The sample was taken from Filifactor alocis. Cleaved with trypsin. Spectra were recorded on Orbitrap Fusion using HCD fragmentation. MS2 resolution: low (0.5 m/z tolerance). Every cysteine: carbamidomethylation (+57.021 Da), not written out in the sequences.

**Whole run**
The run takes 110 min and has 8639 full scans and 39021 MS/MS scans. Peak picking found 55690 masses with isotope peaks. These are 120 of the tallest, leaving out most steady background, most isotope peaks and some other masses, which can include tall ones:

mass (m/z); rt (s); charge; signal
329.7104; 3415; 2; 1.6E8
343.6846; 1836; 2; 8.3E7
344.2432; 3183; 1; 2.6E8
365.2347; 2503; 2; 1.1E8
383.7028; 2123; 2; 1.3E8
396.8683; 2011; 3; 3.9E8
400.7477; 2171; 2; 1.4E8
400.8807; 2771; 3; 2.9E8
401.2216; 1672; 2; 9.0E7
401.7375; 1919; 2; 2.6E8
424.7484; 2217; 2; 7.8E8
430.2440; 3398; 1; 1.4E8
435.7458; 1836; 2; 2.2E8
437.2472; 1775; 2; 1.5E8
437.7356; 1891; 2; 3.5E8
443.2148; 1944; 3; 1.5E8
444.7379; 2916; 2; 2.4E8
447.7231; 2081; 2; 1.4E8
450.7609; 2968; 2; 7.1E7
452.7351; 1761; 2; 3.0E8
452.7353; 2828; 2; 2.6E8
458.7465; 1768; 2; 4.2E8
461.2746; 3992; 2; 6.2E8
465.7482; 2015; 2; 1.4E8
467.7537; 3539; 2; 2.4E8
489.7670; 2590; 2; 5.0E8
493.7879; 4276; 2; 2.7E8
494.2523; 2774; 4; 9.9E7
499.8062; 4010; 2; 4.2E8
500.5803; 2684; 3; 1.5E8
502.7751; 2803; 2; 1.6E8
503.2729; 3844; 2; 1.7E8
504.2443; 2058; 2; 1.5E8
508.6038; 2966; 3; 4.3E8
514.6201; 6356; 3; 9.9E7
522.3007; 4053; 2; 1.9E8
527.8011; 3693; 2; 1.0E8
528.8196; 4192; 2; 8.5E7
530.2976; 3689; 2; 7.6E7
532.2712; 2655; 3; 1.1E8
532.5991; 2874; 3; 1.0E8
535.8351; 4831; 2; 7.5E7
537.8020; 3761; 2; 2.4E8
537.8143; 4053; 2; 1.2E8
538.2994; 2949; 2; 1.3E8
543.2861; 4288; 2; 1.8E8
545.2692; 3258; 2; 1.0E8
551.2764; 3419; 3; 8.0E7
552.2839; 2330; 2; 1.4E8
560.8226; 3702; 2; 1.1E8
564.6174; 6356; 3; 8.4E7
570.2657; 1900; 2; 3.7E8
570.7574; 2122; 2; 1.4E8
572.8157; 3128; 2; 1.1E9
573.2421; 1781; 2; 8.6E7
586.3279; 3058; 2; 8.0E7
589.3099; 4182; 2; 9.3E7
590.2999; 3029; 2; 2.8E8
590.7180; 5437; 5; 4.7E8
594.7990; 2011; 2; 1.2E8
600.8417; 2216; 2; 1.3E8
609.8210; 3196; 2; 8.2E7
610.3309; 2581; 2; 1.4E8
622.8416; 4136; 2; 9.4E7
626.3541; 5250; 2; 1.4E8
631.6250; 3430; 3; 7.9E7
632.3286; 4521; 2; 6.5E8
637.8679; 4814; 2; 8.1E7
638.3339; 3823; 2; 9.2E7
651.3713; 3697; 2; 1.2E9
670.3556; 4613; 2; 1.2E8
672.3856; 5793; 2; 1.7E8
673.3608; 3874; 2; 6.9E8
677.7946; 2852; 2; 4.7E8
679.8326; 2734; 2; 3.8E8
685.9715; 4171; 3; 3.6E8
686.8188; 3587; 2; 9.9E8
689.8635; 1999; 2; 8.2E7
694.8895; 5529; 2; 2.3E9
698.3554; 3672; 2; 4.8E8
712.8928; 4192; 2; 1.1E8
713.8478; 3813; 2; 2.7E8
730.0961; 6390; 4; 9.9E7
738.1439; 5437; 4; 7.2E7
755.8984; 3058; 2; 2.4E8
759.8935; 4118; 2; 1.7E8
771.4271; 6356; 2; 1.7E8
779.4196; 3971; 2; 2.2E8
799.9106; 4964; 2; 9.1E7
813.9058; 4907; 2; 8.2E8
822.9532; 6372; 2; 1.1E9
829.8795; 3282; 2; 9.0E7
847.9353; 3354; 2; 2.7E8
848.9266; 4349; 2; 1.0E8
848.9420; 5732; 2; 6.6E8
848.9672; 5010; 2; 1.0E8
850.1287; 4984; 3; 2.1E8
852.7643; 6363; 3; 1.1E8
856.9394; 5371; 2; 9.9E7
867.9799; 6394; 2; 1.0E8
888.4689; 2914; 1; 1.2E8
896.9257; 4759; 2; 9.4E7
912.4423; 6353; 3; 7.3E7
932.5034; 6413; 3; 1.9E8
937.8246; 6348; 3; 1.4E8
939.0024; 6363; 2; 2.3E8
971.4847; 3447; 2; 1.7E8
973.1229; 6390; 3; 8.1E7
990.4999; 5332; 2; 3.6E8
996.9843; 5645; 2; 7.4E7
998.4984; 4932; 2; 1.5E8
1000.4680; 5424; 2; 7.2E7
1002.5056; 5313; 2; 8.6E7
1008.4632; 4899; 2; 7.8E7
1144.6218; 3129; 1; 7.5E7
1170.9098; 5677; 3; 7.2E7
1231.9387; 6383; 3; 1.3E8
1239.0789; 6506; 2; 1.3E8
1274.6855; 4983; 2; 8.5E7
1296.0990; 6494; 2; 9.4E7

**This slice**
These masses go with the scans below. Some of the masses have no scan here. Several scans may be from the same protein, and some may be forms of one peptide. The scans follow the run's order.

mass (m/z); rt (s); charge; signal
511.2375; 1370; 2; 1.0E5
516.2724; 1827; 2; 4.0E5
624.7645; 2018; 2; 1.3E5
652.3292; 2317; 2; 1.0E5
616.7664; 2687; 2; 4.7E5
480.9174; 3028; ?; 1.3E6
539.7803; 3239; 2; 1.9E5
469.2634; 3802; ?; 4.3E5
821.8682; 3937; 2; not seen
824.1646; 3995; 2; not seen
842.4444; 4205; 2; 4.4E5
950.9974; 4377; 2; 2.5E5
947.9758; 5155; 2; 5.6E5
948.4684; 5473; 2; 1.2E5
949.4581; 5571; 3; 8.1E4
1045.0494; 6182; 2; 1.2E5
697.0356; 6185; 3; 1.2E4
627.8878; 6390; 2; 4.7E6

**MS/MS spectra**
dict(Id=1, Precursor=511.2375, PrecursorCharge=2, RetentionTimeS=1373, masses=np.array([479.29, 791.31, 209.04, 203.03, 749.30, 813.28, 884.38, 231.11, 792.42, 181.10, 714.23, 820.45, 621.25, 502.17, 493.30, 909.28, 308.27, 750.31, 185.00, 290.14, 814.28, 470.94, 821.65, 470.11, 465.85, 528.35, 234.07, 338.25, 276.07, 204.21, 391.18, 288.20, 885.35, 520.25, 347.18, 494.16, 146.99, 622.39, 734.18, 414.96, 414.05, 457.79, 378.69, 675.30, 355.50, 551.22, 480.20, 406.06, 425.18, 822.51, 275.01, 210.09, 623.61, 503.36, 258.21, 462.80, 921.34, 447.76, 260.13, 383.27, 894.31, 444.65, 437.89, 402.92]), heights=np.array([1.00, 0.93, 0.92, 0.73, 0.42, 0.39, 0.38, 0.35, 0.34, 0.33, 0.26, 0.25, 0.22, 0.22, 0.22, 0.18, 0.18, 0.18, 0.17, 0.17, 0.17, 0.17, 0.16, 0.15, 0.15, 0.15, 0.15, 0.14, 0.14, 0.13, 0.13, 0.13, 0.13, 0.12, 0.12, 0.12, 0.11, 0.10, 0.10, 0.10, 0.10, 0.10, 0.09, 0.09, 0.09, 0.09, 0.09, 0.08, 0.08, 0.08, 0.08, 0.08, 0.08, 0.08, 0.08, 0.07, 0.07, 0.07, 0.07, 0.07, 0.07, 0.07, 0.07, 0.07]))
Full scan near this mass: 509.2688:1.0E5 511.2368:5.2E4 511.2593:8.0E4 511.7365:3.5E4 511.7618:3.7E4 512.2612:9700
Best match: TEGLTEDEK
Match confidence: very strong
From: UPF0291 protein HMPREF0389_00297 (HMPREF0389_00297, D6GRU1)
Identified fragments: 146.99 is y1, 276.07 is y2, 391.18 is y3, 520.25 is y4, 621.25 is y5, 734.18 is y6, 791.31 is y7, 231.11 is b2, 288.20 is b3, 258.21 is y2-H2O, 383.27 is b4-H2O, 203.03 is a2, 260.13 is a3, 622.39 is y5 13C, 792.42 is y7 13C

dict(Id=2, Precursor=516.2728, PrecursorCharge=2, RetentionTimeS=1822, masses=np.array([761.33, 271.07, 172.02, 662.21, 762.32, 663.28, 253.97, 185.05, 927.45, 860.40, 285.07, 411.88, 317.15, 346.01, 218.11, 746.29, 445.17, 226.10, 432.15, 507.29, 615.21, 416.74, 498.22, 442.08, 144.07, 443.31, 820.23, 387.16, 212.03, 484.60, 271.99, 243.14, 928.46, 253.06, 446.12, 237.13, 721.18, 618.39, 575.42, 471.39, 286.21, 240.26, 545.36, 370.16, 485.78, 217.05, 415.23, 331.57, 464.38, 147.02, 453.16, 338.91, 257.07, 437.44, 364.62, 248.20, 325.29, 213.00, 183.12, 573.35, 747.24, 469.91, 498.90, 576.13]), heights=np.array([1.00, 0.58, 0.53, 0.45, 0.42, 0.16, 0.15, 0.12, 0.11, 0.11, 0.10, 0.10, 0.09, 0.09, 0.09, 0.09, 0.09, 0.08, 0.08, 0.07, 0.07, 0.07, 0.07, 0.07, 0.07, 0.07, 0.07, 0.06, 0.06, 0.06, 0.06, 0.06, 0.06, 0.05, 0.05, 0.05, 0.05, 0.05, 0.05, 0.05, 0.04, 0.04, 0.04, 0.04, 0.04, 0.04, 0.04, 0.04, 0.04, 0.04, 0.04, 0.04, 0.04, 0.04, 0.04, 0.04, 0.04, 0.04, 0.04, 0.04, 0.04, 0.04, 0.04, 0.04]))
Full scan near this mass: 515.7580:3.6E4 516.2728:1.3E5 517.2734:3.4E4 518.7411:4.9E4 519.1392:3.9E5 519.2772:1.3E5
Best match: NGVVSEEVAK
Match confidence: very strong
From: Putative competence-damage inducible protein (cinA, D6GU62)
Identified fragments: 147.02 is y1, 218.11 is y2, 317.15 is y3, 662.21 is y6, 331.57 is y6++, 761.33 is y7, 860.40 is y8, 172.02 is b2, 271.07 is b3, 370.16 is b4, 253.06 is b3-H2O, 253.97 is b3-NH3, 144.07 is a2, 243.14 is a3, 663.28 is y6 13C, 762.32 is y7 13C

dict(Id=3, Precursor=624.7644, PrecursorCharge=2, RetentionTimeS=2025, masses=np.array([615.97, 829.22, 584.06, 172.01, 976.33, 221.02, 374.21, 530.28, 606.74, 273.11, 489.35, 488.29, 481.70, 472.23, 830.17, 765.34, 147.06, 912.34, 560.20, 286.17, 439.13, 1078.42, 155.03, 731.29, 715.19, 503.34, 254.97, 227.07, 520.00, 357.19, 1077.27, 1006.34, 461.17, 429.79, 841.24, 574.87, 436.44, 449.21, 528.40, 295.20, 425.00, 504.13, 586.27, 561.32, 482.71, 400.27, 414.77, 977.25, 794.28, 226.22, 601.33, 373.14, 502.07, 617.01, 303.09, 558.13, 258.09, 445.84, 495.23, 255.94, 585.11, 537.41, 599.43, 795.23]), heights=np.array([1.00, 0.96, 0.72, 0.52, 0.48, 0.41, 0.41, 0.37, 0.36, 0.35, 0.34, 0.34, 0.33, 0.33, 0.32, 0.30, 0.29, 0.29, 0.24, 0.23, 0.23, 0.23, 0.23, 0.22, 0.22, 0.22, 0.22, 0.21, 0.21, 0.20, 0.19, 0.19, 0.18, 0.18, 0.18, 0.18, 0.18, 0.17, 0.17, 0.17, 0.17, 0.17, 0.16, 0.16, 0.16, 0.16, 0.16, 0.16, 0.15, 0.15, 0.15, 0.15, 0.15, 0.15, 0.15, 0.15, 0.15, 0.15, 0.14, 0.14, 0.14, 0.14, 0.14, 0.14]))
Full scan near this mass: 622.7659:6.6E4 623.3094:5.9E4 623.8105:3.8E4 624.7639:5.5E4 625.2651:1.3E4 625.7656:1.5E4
Best match: GNTFNEM(ox)YEK
Match confidence: very strong
From: Uncharacterized protein (HMPREF0389_01577, D6GTY7)
Identified fragments: 147.06 is y1, 439.13 is y3, 586.27 is y4, 715.19 is y5, 829.22 is y6, 976.33 is y7, 1077.27 is y8, 172.01 is b2, 273.11 is b3, 258.09 is y2-H2O, 155.03 is b2-NH3, 254.97 is b3-H2O, 615.97 is prec-H2O++, 830.17 is y6 13C, 977.25 is y7 13C

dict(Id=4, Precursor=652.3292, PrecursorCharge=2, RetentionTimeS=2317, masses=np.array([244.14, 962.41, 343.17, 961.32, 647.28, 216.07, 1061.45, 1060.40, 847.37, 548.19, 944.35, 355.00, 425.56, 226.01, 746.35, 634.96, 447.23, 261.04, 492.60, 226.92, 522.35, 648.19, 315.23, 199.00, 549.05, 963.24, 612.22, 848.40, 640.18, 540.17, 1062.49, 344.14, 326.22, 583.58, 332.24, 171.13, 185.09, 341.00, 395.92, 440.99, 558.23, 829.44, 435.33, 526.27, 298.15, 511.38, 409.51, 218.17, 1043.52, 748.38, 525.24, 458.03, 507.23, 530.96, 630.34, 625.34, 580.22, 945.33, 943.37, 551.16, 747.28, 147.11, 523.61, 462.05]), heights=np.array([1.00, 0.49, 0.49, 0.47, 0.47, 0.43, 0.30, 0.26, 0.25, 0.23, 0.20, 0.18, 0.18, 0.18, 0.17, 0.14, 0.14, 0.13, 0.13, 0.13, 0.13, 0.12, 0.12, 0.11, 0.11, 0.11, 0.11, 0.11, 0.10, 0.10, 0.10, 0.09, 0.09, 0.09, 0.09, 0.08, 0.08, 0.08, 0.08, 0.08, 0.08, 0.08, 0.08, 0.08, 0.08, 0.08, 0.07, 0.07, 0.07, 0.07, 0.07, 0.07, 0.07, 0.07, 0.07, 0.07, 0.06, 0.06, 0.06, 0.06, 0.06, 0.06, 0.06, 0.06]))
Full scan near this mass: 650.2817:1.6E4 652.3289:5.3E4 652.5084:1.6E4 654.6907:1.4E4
Best match: NEVNTVVTDANK
Match confidence: very strong
From: Uncharacterized protein (HMPREF0389_01555, D6GTW5)
Identified fragments: 147.11 is y1, 261.04 is y2, 332.24 is y3, 447.23 is y4, 548.19 is y5, 647.28 is y6, 746.35 is y7, 847.37 is y8, 961.32 is y9, 1060.40 is y10, 244.14 is b2, 343.17 is b3, 558.23 is b5, 630.34 is y6-NH3, 943.37 is y9-H2O, 226.01 is b2-H2O, 326.22 is b3-NH3, 540.17 is b5-H2O, 640.18 is b6-NH3, 216.07 is a2, 944.35 is y9-NH3 or a9, 648.19 is y6 13C, 747.28 is y7 13C, 848.40 is y8 13C

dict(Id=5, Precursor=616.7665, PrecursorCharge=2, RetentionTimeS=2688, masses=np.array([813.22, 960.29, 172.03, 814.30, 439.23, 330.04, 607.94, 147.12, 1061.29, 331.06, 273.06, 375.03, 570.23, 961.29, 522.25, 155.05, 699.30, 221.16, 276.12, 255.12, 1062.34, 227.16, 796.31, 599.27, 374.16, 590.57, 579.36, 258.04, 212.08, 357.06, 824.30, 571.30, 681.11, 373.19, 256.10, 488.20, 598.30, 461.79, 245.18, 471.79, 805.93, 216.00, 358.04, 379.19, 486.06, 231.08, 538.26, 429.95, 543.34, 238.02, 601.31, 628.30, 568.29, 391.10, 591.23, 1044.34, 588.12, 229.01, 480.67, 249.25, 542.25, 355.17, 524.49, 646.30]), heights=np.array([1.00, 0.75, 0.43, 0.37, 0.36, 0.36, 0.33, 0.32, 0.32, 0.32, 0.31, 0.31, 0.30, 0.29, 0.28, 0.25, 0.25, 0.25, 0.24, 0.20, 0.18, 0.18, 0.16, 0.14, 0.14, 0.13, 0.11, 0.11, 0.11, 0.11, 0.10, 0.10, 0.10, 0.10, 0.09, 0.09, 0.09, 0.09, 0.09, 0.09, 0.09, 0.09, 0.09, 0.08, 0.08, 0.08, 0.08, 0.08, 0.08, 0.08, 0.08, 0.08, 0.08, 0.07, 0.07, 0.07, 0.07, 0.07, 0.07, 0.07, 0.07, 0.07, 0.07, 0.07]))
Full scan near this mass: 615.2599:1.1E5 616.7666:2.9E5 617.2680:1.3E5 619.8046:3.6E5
Compared with scan 3, the neutral mass is about 16.00 Da lighter. Recurring here: that scan's b2, b3, y1 and y3. Shifted by that mass: scan 3's y4 to 570.23, y5 to 699.30, y6 to 813.22, y7 to 960.29, y8 to 1061.29.
Best match: GNTFNEMYEK
Match confidence: very strong
From: Uncharacterized protein (HMPREF0389_01577, D6GTY7)
Identified fragments: 147.12 is y1, 276.12 is y2, 439.23 is y3, 570.23 is y4, 699.30 is y5, 813.22 is y6, 960.29 is y7, 480.67 is y7++, 1061.29 is y8, 588.12 is y9++, 172.03 is b2, 273.06 is b3, 258.04 is y2-H2O, 796.31 is y6-NH3, 471.79 is y7-H2O++, 1044.34 is y8-NH3, 579.36 is y9-H2O++, 155.05 is b2-NH3, 255.12 is b3-H2O, 646.30 is b6-NH3, 245.18 is a3, 607.94 is prec-H2O++, 571.30 is y4 13C, 814.30 is y6 13C, 961.29 is y7 13C, 1062.34 is y8 13C

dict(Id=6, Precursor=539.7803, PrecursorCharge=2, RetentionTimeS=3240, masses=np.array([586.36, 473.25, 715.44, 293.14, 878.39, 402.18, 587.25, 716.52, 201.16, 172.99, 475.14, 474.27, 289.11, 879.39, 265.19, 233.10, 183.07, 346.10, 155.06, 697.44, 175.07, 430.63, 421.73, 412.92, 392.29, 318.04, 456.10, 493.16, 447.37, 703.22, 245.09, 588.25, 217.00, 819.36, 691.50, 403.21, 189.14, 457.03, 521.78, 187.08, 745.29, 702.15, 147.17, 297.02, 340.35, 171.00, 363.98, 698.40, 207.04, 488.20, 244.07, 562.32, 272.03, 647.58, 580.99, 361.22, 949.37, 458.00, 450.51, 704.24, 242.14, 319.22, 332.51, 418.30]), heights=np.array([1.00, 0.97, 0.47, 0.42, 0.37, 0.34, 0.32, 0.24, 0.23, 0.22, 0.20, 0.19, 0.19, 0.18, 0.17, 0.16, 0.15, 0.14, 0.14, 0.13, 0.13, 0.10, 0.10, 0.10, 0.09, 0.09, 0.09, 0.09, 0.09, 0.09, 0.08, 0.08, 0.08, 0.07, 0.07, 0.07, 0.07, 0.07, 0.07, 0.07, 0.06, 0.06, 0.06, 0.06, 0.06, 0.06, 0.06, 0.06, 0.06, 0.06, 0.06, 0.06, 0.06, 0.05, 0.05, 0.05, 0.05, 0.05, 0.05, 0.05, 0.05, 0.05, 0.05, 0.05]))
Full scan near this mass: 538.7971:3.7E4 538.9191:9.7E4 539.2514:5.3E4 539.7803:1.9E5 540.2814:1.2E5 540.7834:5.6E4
Best match: EAYEIALNR
Match confidence: very strong
From: Putative competence-damage inducible protein (cinA, D6GU62)
Identified fragments: 175.07 is y1, 289.11 is y2, 402.18 is y3, 473.25 is y4, 586.36 is y5, 715.44 is y6, 878.39 is y7, 201.16 is b2, 363.98 is b3, 493.16 is b4, 272.03 is y2-NH3, 697.44 is y6-H2O, 183.07 is b2-H2O, 346.10 is b3-H2O, 475.14 is b4-H2O, 172.99 is a2, 403.21 is y3 13C, 474.27 is y4 13C, 587.25 is y5 13C, 716.52 is y6 13C, 879.39 is y7 13C

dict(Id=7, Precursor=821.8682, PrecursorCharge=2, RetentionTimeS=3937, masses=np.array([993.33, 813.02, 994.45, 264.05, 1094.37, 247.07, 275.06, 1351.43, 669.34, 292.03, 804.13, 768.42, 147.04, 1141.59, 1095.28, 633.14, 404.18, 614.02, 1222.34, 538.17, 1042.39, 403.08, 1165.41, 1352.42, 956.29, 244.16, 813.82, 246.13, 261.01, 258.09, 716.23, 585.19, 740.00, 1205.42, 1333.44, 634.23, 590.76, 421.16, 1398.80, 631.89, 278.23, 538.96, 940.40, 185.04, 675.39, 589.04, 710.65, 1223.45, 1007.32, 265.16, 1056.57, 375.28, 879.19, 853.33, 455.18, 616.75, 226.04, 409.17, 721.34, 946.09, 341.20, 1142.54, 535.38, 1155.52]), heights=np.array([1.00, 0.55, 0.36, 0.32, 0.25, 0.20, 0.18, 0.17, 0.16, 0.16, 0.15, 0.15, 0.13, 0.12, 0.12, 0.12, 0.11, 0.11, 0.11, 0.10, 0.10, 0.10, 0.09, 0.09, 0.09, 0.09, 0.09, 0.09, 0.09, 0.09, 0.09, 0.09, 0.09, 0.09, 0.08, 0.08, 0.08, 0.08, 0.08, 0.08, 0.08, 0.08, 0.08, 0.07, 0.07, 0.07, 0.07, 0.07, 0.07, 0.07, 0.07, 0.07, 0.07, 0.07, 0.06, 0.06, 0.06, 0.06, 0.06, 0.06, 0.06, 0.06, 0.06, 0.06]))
Best match: QYEQTPQVMEMMK
Match confidence: very strong
From: Uncharacterized protein (HMPREF0389_01577, D6GTY7)
Identified fragments: 147.04 is y1, 278.23 is y2, 409.17 is y3, 538.17 is y4, 669.34 is y5, 768.42 is y6, 993.33 is y8, 1094.37 is y9, 1222.34 is y10, 1351.43 is y11, 292.03 is b2, 421.16 is b3, 261.01 is y2-NH3, 879.19 is y7-NH3, 1205.42 is y10-NH3, 1333.44 is y11-H2O, 275.06 is b2-NH3, 403.08 is b3-H2O, 404.18 is b3-NH3, 633.14 is b5-NH3, 956.29 is b8-H2O, 264.05 is a2, 813.02 is prec-H2O++, 994.45 is y8 13C, 1095.28 is y9 13C, 1223.45 is y10 13C, 1352.42 is y11 13C

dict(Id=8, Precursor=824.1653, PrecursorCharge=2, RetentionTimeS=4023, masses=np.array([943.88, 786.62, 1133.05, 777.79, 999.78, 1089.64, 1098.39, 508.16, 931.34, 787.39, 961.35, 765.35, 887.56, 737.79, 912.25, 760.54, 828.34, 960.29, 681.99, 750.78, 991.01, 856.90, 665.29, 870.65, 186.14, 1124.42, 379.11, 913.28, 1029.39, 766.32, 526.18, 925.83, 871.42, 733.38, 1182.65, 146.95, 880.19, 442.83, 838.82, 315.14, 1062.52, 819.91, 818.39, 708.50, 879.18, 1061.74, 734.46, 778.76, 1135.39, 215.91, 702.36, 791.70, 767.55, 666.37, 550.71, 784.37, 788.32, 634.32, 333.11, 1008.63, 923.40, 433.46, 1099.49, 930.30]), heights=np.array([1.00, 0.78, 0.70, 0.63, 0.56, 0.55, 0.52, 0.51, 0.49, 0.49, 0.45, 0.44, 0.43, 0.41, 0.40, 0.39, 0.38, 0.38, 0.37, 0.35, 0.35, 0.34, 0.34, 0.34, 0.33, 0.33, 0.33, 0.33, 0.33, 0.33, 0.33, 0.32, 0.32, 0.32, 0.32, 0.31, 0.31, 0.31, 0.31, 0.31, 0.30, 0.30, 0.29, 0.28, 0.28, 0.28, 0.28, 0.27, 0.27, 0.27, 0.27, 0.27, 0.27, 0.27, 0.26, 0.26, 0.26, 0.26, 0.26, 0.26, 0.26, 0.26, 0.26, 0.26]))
Best match: no peptide assigned

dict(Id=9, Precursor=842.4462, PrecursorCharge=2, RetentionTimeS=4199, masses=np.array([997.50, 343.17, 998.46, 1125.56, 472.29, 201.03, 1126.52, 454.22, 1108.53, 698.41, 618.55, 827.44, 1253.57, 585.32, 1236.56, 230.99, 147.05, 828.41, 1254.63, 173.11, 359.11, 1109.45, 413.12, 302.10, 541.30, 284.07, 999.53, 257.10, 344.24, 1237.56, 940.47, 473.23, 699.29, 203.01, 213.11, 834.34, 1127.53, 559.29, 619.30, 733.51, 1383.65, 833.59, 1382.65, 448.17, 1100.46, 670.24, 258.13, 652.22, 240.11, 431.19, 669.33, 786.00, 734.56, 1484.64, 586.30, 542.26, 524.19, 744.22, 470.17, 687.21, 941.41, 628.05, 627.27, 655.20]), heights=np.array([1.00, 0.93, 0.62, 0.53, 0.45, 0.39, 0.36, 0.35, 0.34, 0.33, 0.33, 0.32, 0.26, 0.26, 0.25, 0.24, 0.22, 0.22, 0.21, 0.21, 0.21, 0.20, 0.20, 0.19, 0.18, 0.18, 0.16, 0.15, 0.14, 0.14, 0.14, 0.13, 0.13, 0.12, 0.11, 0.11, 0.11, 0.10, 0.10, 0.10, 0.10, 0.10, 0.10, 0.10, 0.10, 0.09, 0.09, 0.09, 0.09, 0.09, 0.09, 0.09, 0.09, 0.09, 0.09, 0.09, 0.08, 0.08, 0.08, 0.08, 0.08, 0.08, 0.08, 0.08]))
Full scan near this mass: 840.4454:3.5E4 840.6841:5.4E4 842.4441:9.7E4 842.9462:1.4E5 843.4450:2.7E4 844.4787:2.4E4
Best match: AETEQQGLELIEPVK
Match confidence: very strong
From: Putative competence-damage inducible protein (cinA, D6GU62)
Identified fragments: 147.05 is y1, 343.17 is y3, 472.29 is y4, 585.32 is y5, 698.41 is y6, 827.44 is y7, 940.47 is y8, 997.50 is y9, 1125.56 is y10, 1253.57 is y11, 627.27 is y11++, 1382.65 is y12, 201.03 is b2, 302.10 is b3, 431.19 is b4, 559.29 is b5, 687.21 is b6, 744.22 is b7, 454.22 is y4-H2O, 1108.53 is y10-NH3, 618.55 is y11-H2O++, 733.51 is y13-H2O++, 284.07 is b3-H2O, 413.12 is b4-H2O, 669.33 is b6-H2O, 670.24 is b6-NH3, 173.11 is a2, 833.59 is prec-H2O++, 473.23 is y4 13C, 586.30 is y5 13C, 699.29 is y6 13C, 941.41 is y8 13C, 998.46 is y9 13C, 1109.45 is y10-NH3 13C, 1126.52 is y10 13C, 1254.63 is y11 13C, 1383.65 is y12 13C

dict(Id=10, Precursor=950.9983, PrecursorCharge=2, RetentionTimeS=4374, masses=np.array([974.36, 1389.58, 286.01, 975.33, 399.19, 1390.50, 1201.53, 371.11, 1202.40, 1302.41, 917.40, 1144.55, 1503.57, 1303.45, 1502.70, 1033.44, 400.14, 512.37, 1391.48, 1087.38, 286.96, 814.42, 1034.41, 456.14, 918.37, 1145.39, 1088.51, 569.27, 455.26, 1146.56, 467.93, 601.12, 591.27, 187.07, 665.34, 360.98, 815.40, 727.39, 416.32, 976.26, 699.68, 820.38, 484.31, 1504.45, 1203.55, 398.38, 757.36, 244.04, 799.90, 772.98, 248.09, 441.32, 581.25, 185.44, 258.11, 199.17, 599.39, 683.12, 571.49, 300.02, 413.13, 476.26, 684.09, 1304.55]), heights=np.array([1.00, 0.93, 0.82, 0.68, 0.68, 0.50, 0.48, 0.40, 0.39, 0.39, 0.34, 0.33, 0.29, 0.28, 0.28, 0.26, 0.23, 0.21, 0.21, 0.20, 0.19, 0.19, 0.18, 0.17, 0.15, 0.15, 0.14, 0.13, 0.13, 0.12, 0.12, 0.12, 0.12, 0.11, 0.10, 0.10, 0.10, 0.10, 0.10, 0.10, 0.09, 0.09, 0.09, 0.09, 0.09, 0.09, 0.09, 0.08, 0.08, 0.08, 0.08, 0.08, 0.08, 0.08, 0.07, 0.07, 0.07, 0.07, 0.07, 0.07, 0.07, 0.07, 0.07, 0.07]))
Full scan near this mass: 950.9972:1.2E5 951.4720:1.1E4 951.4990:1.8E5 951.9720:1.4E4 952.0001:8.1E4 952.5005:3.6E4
Best match: ADVIISTGGLGPTQDDITK
Match confidence: very strong
From: Putative competence-damage inducible protein (cinA, D6GU62)
Identified fragments: 248.09 is y2, 476.26 is y4, 591.27 is y5, 820.38 is y7, 917.40 is y8, 974.36 is y9, 1087.38 is y10, 1144.55 is y11, 1201.53 is y12, 1302.41 is y13, 1389.58 is y14, 1502.70 is y15, 187.07 is b2, 286.01 is b3, 399.19 is b4, 512.37 is b5, 599.39 is b6, 757.36 is b8, 814.42 is b9, 581.25 is b6-H2O, 258.11 is a3, 371.11 is a4, 484.31 is a5, 400.14 is b4 13C, 815.40 is b9 13C, 918.37 is y8 13C, 975.33 is y9 13C, 1088.51 is y10 13C, 1145.39 is y11 13C, 1202.40 is y12 13C, 1303.45 is y13 13C, 1390.50 is y14 13C, 1503.57 is y15 13C

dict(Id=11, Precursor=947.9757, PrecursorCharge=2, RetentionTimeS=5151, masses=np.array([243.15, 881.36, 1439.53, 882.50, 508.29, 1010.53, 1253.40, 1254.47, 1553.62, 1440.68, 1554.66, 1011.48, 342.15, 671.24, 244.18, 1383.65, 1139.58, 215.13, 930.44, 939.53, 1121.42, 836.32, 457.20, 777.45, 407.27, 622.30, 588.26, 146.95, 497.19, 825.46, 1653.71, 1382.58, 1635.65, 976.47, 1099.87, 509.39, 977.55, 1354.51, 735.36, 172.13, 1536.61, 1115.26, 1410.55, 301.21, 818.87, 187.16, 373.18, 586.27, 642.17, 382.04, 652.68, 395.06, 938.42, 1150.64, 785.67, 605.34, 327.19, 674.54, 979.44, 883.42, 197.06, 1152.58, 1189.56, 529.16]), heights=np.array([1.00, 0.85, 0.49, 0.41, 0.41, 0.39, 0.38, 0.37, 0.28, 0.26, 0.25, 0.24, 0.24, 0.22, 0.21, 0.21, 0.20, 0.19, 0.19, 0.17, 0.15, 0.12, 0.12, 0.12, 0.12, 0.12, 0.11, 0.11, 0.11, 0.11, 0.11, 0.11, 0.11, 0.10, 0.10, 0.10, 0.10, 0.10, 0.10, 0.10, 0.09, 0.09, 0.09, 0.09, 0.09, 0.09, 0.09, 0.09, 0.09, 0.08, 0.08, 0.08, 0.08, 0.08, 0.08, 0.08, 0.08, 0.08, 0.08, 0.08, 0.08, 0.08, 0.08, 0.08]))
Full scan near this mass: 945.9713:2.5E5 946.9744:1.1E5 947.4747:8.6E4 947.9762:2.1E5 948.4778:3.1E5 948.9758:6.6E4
Best match: IEVNGENEEPLYTFLK
Match confidence: very strong
From: Glutathione peroxidase (HMPREF0389_01233, D6GSZ6)
Identified fragments: 146.95 is y1, 407.27 is y3, 508.29 is y4, 671.24 is y5, 881.36 is y7, 1010.53 is y8, 1139.58 is y9, 1253.40 is y10, 1382.58 is y11, 1439.53 is y12, 1553.62 is y13, 777.45 is y13++, 243.15 is b2, 342.15 is b3, 642.17 is b6, 1635.65 is b14, 1536.61 is y13-NH3, 215.13 is a2, 509.39 is y4 13C, 882.50 is y7 13C, 1011.48 is y8 13C, 1254.47 is y10 13C, 1440.68 is y12 13C, 1554.66 is y13 13C

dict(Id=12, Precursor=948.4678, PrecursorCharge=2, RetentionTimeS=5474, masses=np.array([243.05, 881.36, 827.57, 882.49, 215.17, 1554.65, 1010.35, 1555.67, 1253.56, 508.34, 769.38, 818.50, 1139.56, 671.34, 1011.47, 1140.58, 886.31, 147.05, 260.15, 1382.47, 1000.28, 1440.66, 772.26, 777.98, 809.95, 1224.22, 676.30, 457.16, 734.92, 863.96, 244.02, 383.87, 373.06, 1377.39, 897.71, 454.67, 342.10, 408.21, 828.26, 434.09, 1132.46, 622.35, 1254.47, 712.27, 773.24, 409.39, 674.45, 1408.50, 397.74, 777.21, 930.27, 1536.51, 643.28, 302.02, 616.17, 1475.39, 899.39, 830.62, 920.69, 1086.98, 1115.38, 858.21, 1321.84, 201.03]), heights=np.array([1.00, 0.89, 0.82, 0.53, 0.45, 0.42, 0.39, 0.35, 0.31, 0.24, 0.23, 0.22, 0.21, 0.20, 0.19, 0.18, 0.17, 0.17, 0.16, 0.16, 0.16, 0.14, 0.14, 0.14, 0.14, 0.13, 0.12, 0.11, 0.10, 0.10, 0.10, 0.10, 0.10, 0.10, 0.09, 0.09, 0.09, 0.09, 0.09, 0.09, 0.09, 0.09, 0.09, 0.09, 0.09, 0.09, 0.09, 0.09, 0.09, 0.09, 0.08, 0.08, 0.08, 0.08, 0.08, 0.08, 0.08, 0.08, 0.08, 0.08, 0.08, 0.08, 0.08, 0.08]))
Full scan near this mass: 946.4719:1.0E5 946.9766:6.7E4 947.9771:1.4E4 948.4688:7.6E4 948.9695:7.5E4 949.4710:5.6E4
Relative to scan 11, this peptide measures about 0.98 Da heavier. The peaks in common include scan 11's y1, y4, y5, y7, y8, y9, y10 and y11.
Best match: IEVN(deam)GENEEPLYTFLK
Match confidence: strong
From: Glutathione peroxidase (HMPREF0389_01233, D6GSZ6)
Identified fragments: 147.05 is y1, 260.15 is y2, 508.34 is y4, 671.34 is y5, 881.36 is y7, 1010.35 is y8, 1139.56 is y9, 1253.56 is y10, 1382.47 is y11, 1554.65 is y13, 777.98 is y13++, 827.57 is y14++, 243.05 is b2, 342.10 is b3, 457.16 is b4, 643.28 is b6, 886.31 is b8, 818.50 is y14-H2O++, 215.17 is a2, 858.21 is a8, 882.49 is y7 13C, 1011.47 is y8 13C, 1140.58 is y9 13C, 1254.47 is y10 13C, 1555.67 is y13 13C

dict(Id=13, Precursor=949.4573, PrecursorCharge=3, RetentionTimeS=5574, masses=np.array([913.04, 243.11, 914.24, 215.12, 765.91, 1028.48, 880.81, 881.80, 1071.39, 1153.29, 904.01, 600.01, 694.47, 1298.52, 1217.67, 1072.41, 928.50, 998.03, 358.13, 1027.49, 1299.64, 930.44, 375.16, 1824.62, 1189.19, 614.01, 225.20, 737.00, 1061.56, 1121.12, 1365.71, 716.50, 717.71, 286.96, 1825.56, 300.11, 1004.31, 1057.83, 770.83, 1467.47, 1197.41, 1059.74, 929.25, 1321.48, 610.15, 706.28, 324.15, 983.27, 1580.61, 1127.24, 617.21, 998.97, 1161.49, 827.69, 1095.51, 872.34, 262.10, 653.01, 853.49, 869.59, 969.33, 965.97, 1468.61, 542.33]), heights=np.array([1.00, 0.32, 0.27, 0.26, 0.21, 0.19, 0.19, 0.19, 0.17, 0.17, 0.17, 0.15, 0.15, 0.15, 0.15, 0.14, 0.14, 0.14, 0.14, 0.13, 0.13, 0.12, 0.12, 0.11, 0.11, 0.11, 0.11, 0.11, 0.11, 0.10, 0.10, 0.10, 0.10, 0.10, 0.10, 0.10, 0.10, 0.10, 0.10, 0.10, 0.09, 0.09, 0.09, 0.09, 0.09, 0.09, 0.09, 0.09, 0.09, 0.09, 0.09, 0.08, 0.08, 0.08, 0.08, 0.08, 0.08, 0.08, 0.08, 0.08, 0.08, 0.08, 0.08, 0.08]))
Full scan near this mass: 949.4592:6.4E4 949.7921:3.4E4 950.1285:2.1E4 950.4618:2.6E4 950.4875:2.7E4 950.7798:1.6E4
Best match: EIVAEYFGLPM(ox)IYDEGSYQHLVEK
Match confidence: very strong
From: Putative competence-damage inducible protein (cinA, D6GU62)
Identified fragments: 375.16 is y3, 653.01 is y11++, 1467.47 is y12, 1580.61 is y13, 1824.62 is y15, 913.04 is y15++, 969.33 is y16++, 998.03 is y17++, 1071.39 is y18++, 1153.29 is y19++, 1217.67 is y20++, 243.11 is b2, 542.33 is b5, 965.97 is b17++, 358.13 is y3-NH3, 904.01 is y15-H2O++, 324.15 is b3-H2O, 1004.31 is b9-H2O, 215.12 is a2, 1468.61 is y12 13C, 1825.56 is y15 13C

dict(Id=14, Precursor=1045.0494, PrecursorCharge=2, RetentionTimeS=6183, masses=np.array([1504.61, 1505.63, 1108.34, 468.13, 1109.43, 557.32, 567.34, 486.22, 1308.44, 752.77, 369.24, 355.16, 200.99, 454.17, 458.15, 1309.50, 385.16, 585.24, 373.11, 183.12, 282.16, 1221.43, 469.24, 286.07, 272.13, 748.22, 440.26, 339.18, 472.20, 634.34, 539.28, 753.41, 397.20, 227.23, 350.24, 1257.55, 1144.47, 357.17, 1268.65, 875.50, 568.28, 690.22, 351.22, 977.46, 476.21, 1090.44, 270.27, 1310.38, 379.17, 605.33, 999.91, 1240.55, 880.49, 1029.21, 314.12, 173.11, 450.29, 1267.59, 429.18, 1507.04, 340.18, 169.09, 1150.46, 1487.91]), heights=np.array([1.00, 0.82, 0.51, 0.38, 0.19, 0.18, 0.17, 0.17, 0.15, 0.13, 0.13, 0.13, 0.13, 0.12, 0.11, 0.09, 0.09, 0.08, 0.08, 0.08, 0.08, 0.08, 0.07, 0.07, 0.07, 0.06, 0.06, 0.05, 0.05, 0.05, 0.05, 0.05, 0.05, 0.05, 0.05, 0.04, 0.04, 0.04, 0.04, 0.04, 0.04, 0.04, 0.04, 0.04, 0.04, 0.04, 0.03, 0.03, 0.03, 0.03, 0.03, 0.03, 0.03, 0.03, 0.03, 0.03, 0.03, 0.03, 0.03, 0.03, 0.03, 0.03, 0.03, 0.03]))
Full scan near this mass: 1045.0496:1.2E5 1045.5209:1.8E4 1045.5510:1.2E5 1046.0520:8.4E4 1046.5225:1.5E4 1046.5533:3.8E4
Best match: VTVDGIPVSLPMQFEDITK
Match confidence: very strong
From: Uncharacterized protein (HMPREF0389_01577, D6GTY7)
Identified fragments: 476.21 is y4, 1108.34 is y9, 1221.43 is y10, 1308.44 is y11, 1504.61 is y13, 752.77 is y13++, 200.99 is b2, 472.20 is b5, 585.24 is b6, 458.15 is y4-H2O, 1090.44 is y9-H2O, 183.12 is b2-H2O, 282.16 is b3-H2O, 397.20 is b4-H2O, 454.17 is b5-H2O, 173.11 is a2, 272.13 is a3, 557.32 is a6, 753.41 is a8, 1109.43 is y9 13C, 1309.50 is y11 13C, 1505.63 is y13 13C

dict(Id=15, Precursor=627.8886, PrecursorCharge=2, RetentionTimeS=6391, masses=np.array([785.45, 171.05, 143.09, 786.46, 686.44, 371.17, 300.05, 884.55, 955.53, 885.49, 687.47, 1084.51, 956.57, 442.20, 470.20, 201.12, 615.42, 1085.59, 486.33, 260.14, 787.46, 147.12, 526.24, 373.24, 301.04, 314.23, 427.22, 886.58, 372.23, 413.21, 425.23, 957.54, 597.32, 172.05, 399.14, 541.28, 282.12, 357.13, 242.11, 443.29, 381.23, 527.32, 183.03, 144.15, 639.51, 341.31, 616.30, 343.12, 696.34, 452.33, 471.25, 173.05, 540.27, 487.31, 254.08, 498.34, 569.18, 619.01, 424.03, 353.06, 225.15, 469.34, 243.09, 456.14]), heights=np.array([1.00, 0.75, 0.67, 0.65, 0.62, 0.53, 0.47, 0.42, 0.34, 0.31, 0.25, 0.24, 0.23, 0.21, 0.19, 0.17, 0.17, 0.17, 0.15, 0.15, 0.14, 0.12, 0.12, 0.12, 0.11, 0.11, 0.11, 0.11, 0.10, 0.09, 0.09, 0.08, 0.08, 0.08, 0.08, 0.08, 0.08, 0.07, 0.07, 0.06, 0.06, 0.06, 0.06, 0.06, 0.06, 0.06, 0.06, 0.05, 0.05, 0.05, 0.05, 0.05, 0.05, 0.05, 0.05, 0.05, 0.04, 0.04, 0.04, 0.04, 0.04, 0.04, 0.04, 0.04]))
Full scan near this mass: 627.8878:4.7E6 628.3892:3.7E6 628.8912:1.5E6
Best match: GLEAVVAELLLK
Match confidence: very strong
From: Putative competence-damage inducible protein (cinA, D6GU62)
Identified fragments: 147.12 is y1, 260.14 is y2, 373.24 is y3, 486.33 is y4, 615.42 is y5, 686.44 is y6, 785.45 is y7, 884.55 is y8, 955.53 is y9, 1084.51 is y10, 171.05 is b2, 300.05 is b3, 371.17 is b4, 470.20 is b5, 569.18 is b6, 242.11 is y2-H2O, 597.32 is y5-H2O, 282.12 is b3-H2O, 353.06 is b4-H2O, 452.33 is b5-H2O, 143.09 is a2, 343.12 is a4, 442.20 is a5, 541.28 is a6, 619.01 is prec-H2O++, 372.23 is b4 13C, 471.25 is b5 13C, 487.31 is y4 13C, 616.30 is y5 13C, 687.47 is y6 13C, 786.46 is y7 13C, 956.57 is y9 13C, 1085.59 is y10 13C

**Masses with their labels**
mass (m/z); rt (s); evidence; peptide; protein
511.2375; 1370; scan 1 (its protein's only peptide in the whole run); TEGLTEDEK; UPF0291 protein HMPREF0389_00297 (D6GRU1) (rests on one peptide)
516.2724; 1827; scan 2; NGVVSEEVAK; cinA
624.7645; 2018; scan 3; GNTFNEM(ox)YEK; Uncharacterized protein (D6GTY7)
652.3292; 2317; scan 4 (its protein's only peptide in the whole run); NEVNTVVTDANK; Uncharacterized protein (D6GTW5) (rests on one peptide)
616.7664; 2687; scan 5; GNTFNEMYEK; Uncharacterized protein (D6GTY7)
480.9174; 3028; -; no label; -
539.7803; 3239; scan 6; EAYEIALNR; cinA
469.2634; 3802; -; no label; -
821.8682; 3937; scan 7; QYEQTPQVMEMMK; Uncharacterized protein (D6GTY7)
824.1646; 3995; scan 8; no label; -
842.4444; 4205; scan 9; AETEQQGLELIEPVK; cinA
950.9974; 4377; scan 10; ADVIISTGGLGPTQDDITK; cinA
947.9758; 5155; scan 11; IEVNGENEEPLYTFLK; Glutathione peroxidase (D6GSZ6)
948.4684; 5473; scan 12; IEVN(deam)GENEEPLYTFLK; Glutathione peroxidase (D6GSZ6)
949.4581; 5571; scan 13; EIVAEYFGLPM(ox)IYDEGSYQHLVEK; cinA
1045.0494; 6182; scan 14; VTVDGIPVSLPMQFEDITK; Uncharacterized protein (D6GTY7)
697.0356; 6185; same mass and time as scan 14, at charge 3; VTVDGIPVSLPMQFEDITK; Uncharacterized protein (D6GTY7)
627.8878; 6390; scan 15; GLEAVVAELLLK; cinA

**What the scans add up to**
- Scans 2, 6, 9, 10, 13 and 15: 6 peptides of Putative competence-damage inducible protein (cinA, D6GU62). These scans cover residues 51-102, 228-242, 261-272 and 328-337 of its 417 residues.
- Scans 3, 5, 7 and 14: 3 peptides of Uncharacterized protein (HMPREF0389_01577, D6GTY7). These scans cover residues 124-136, 138-156 and 252-261 of its 329 residues.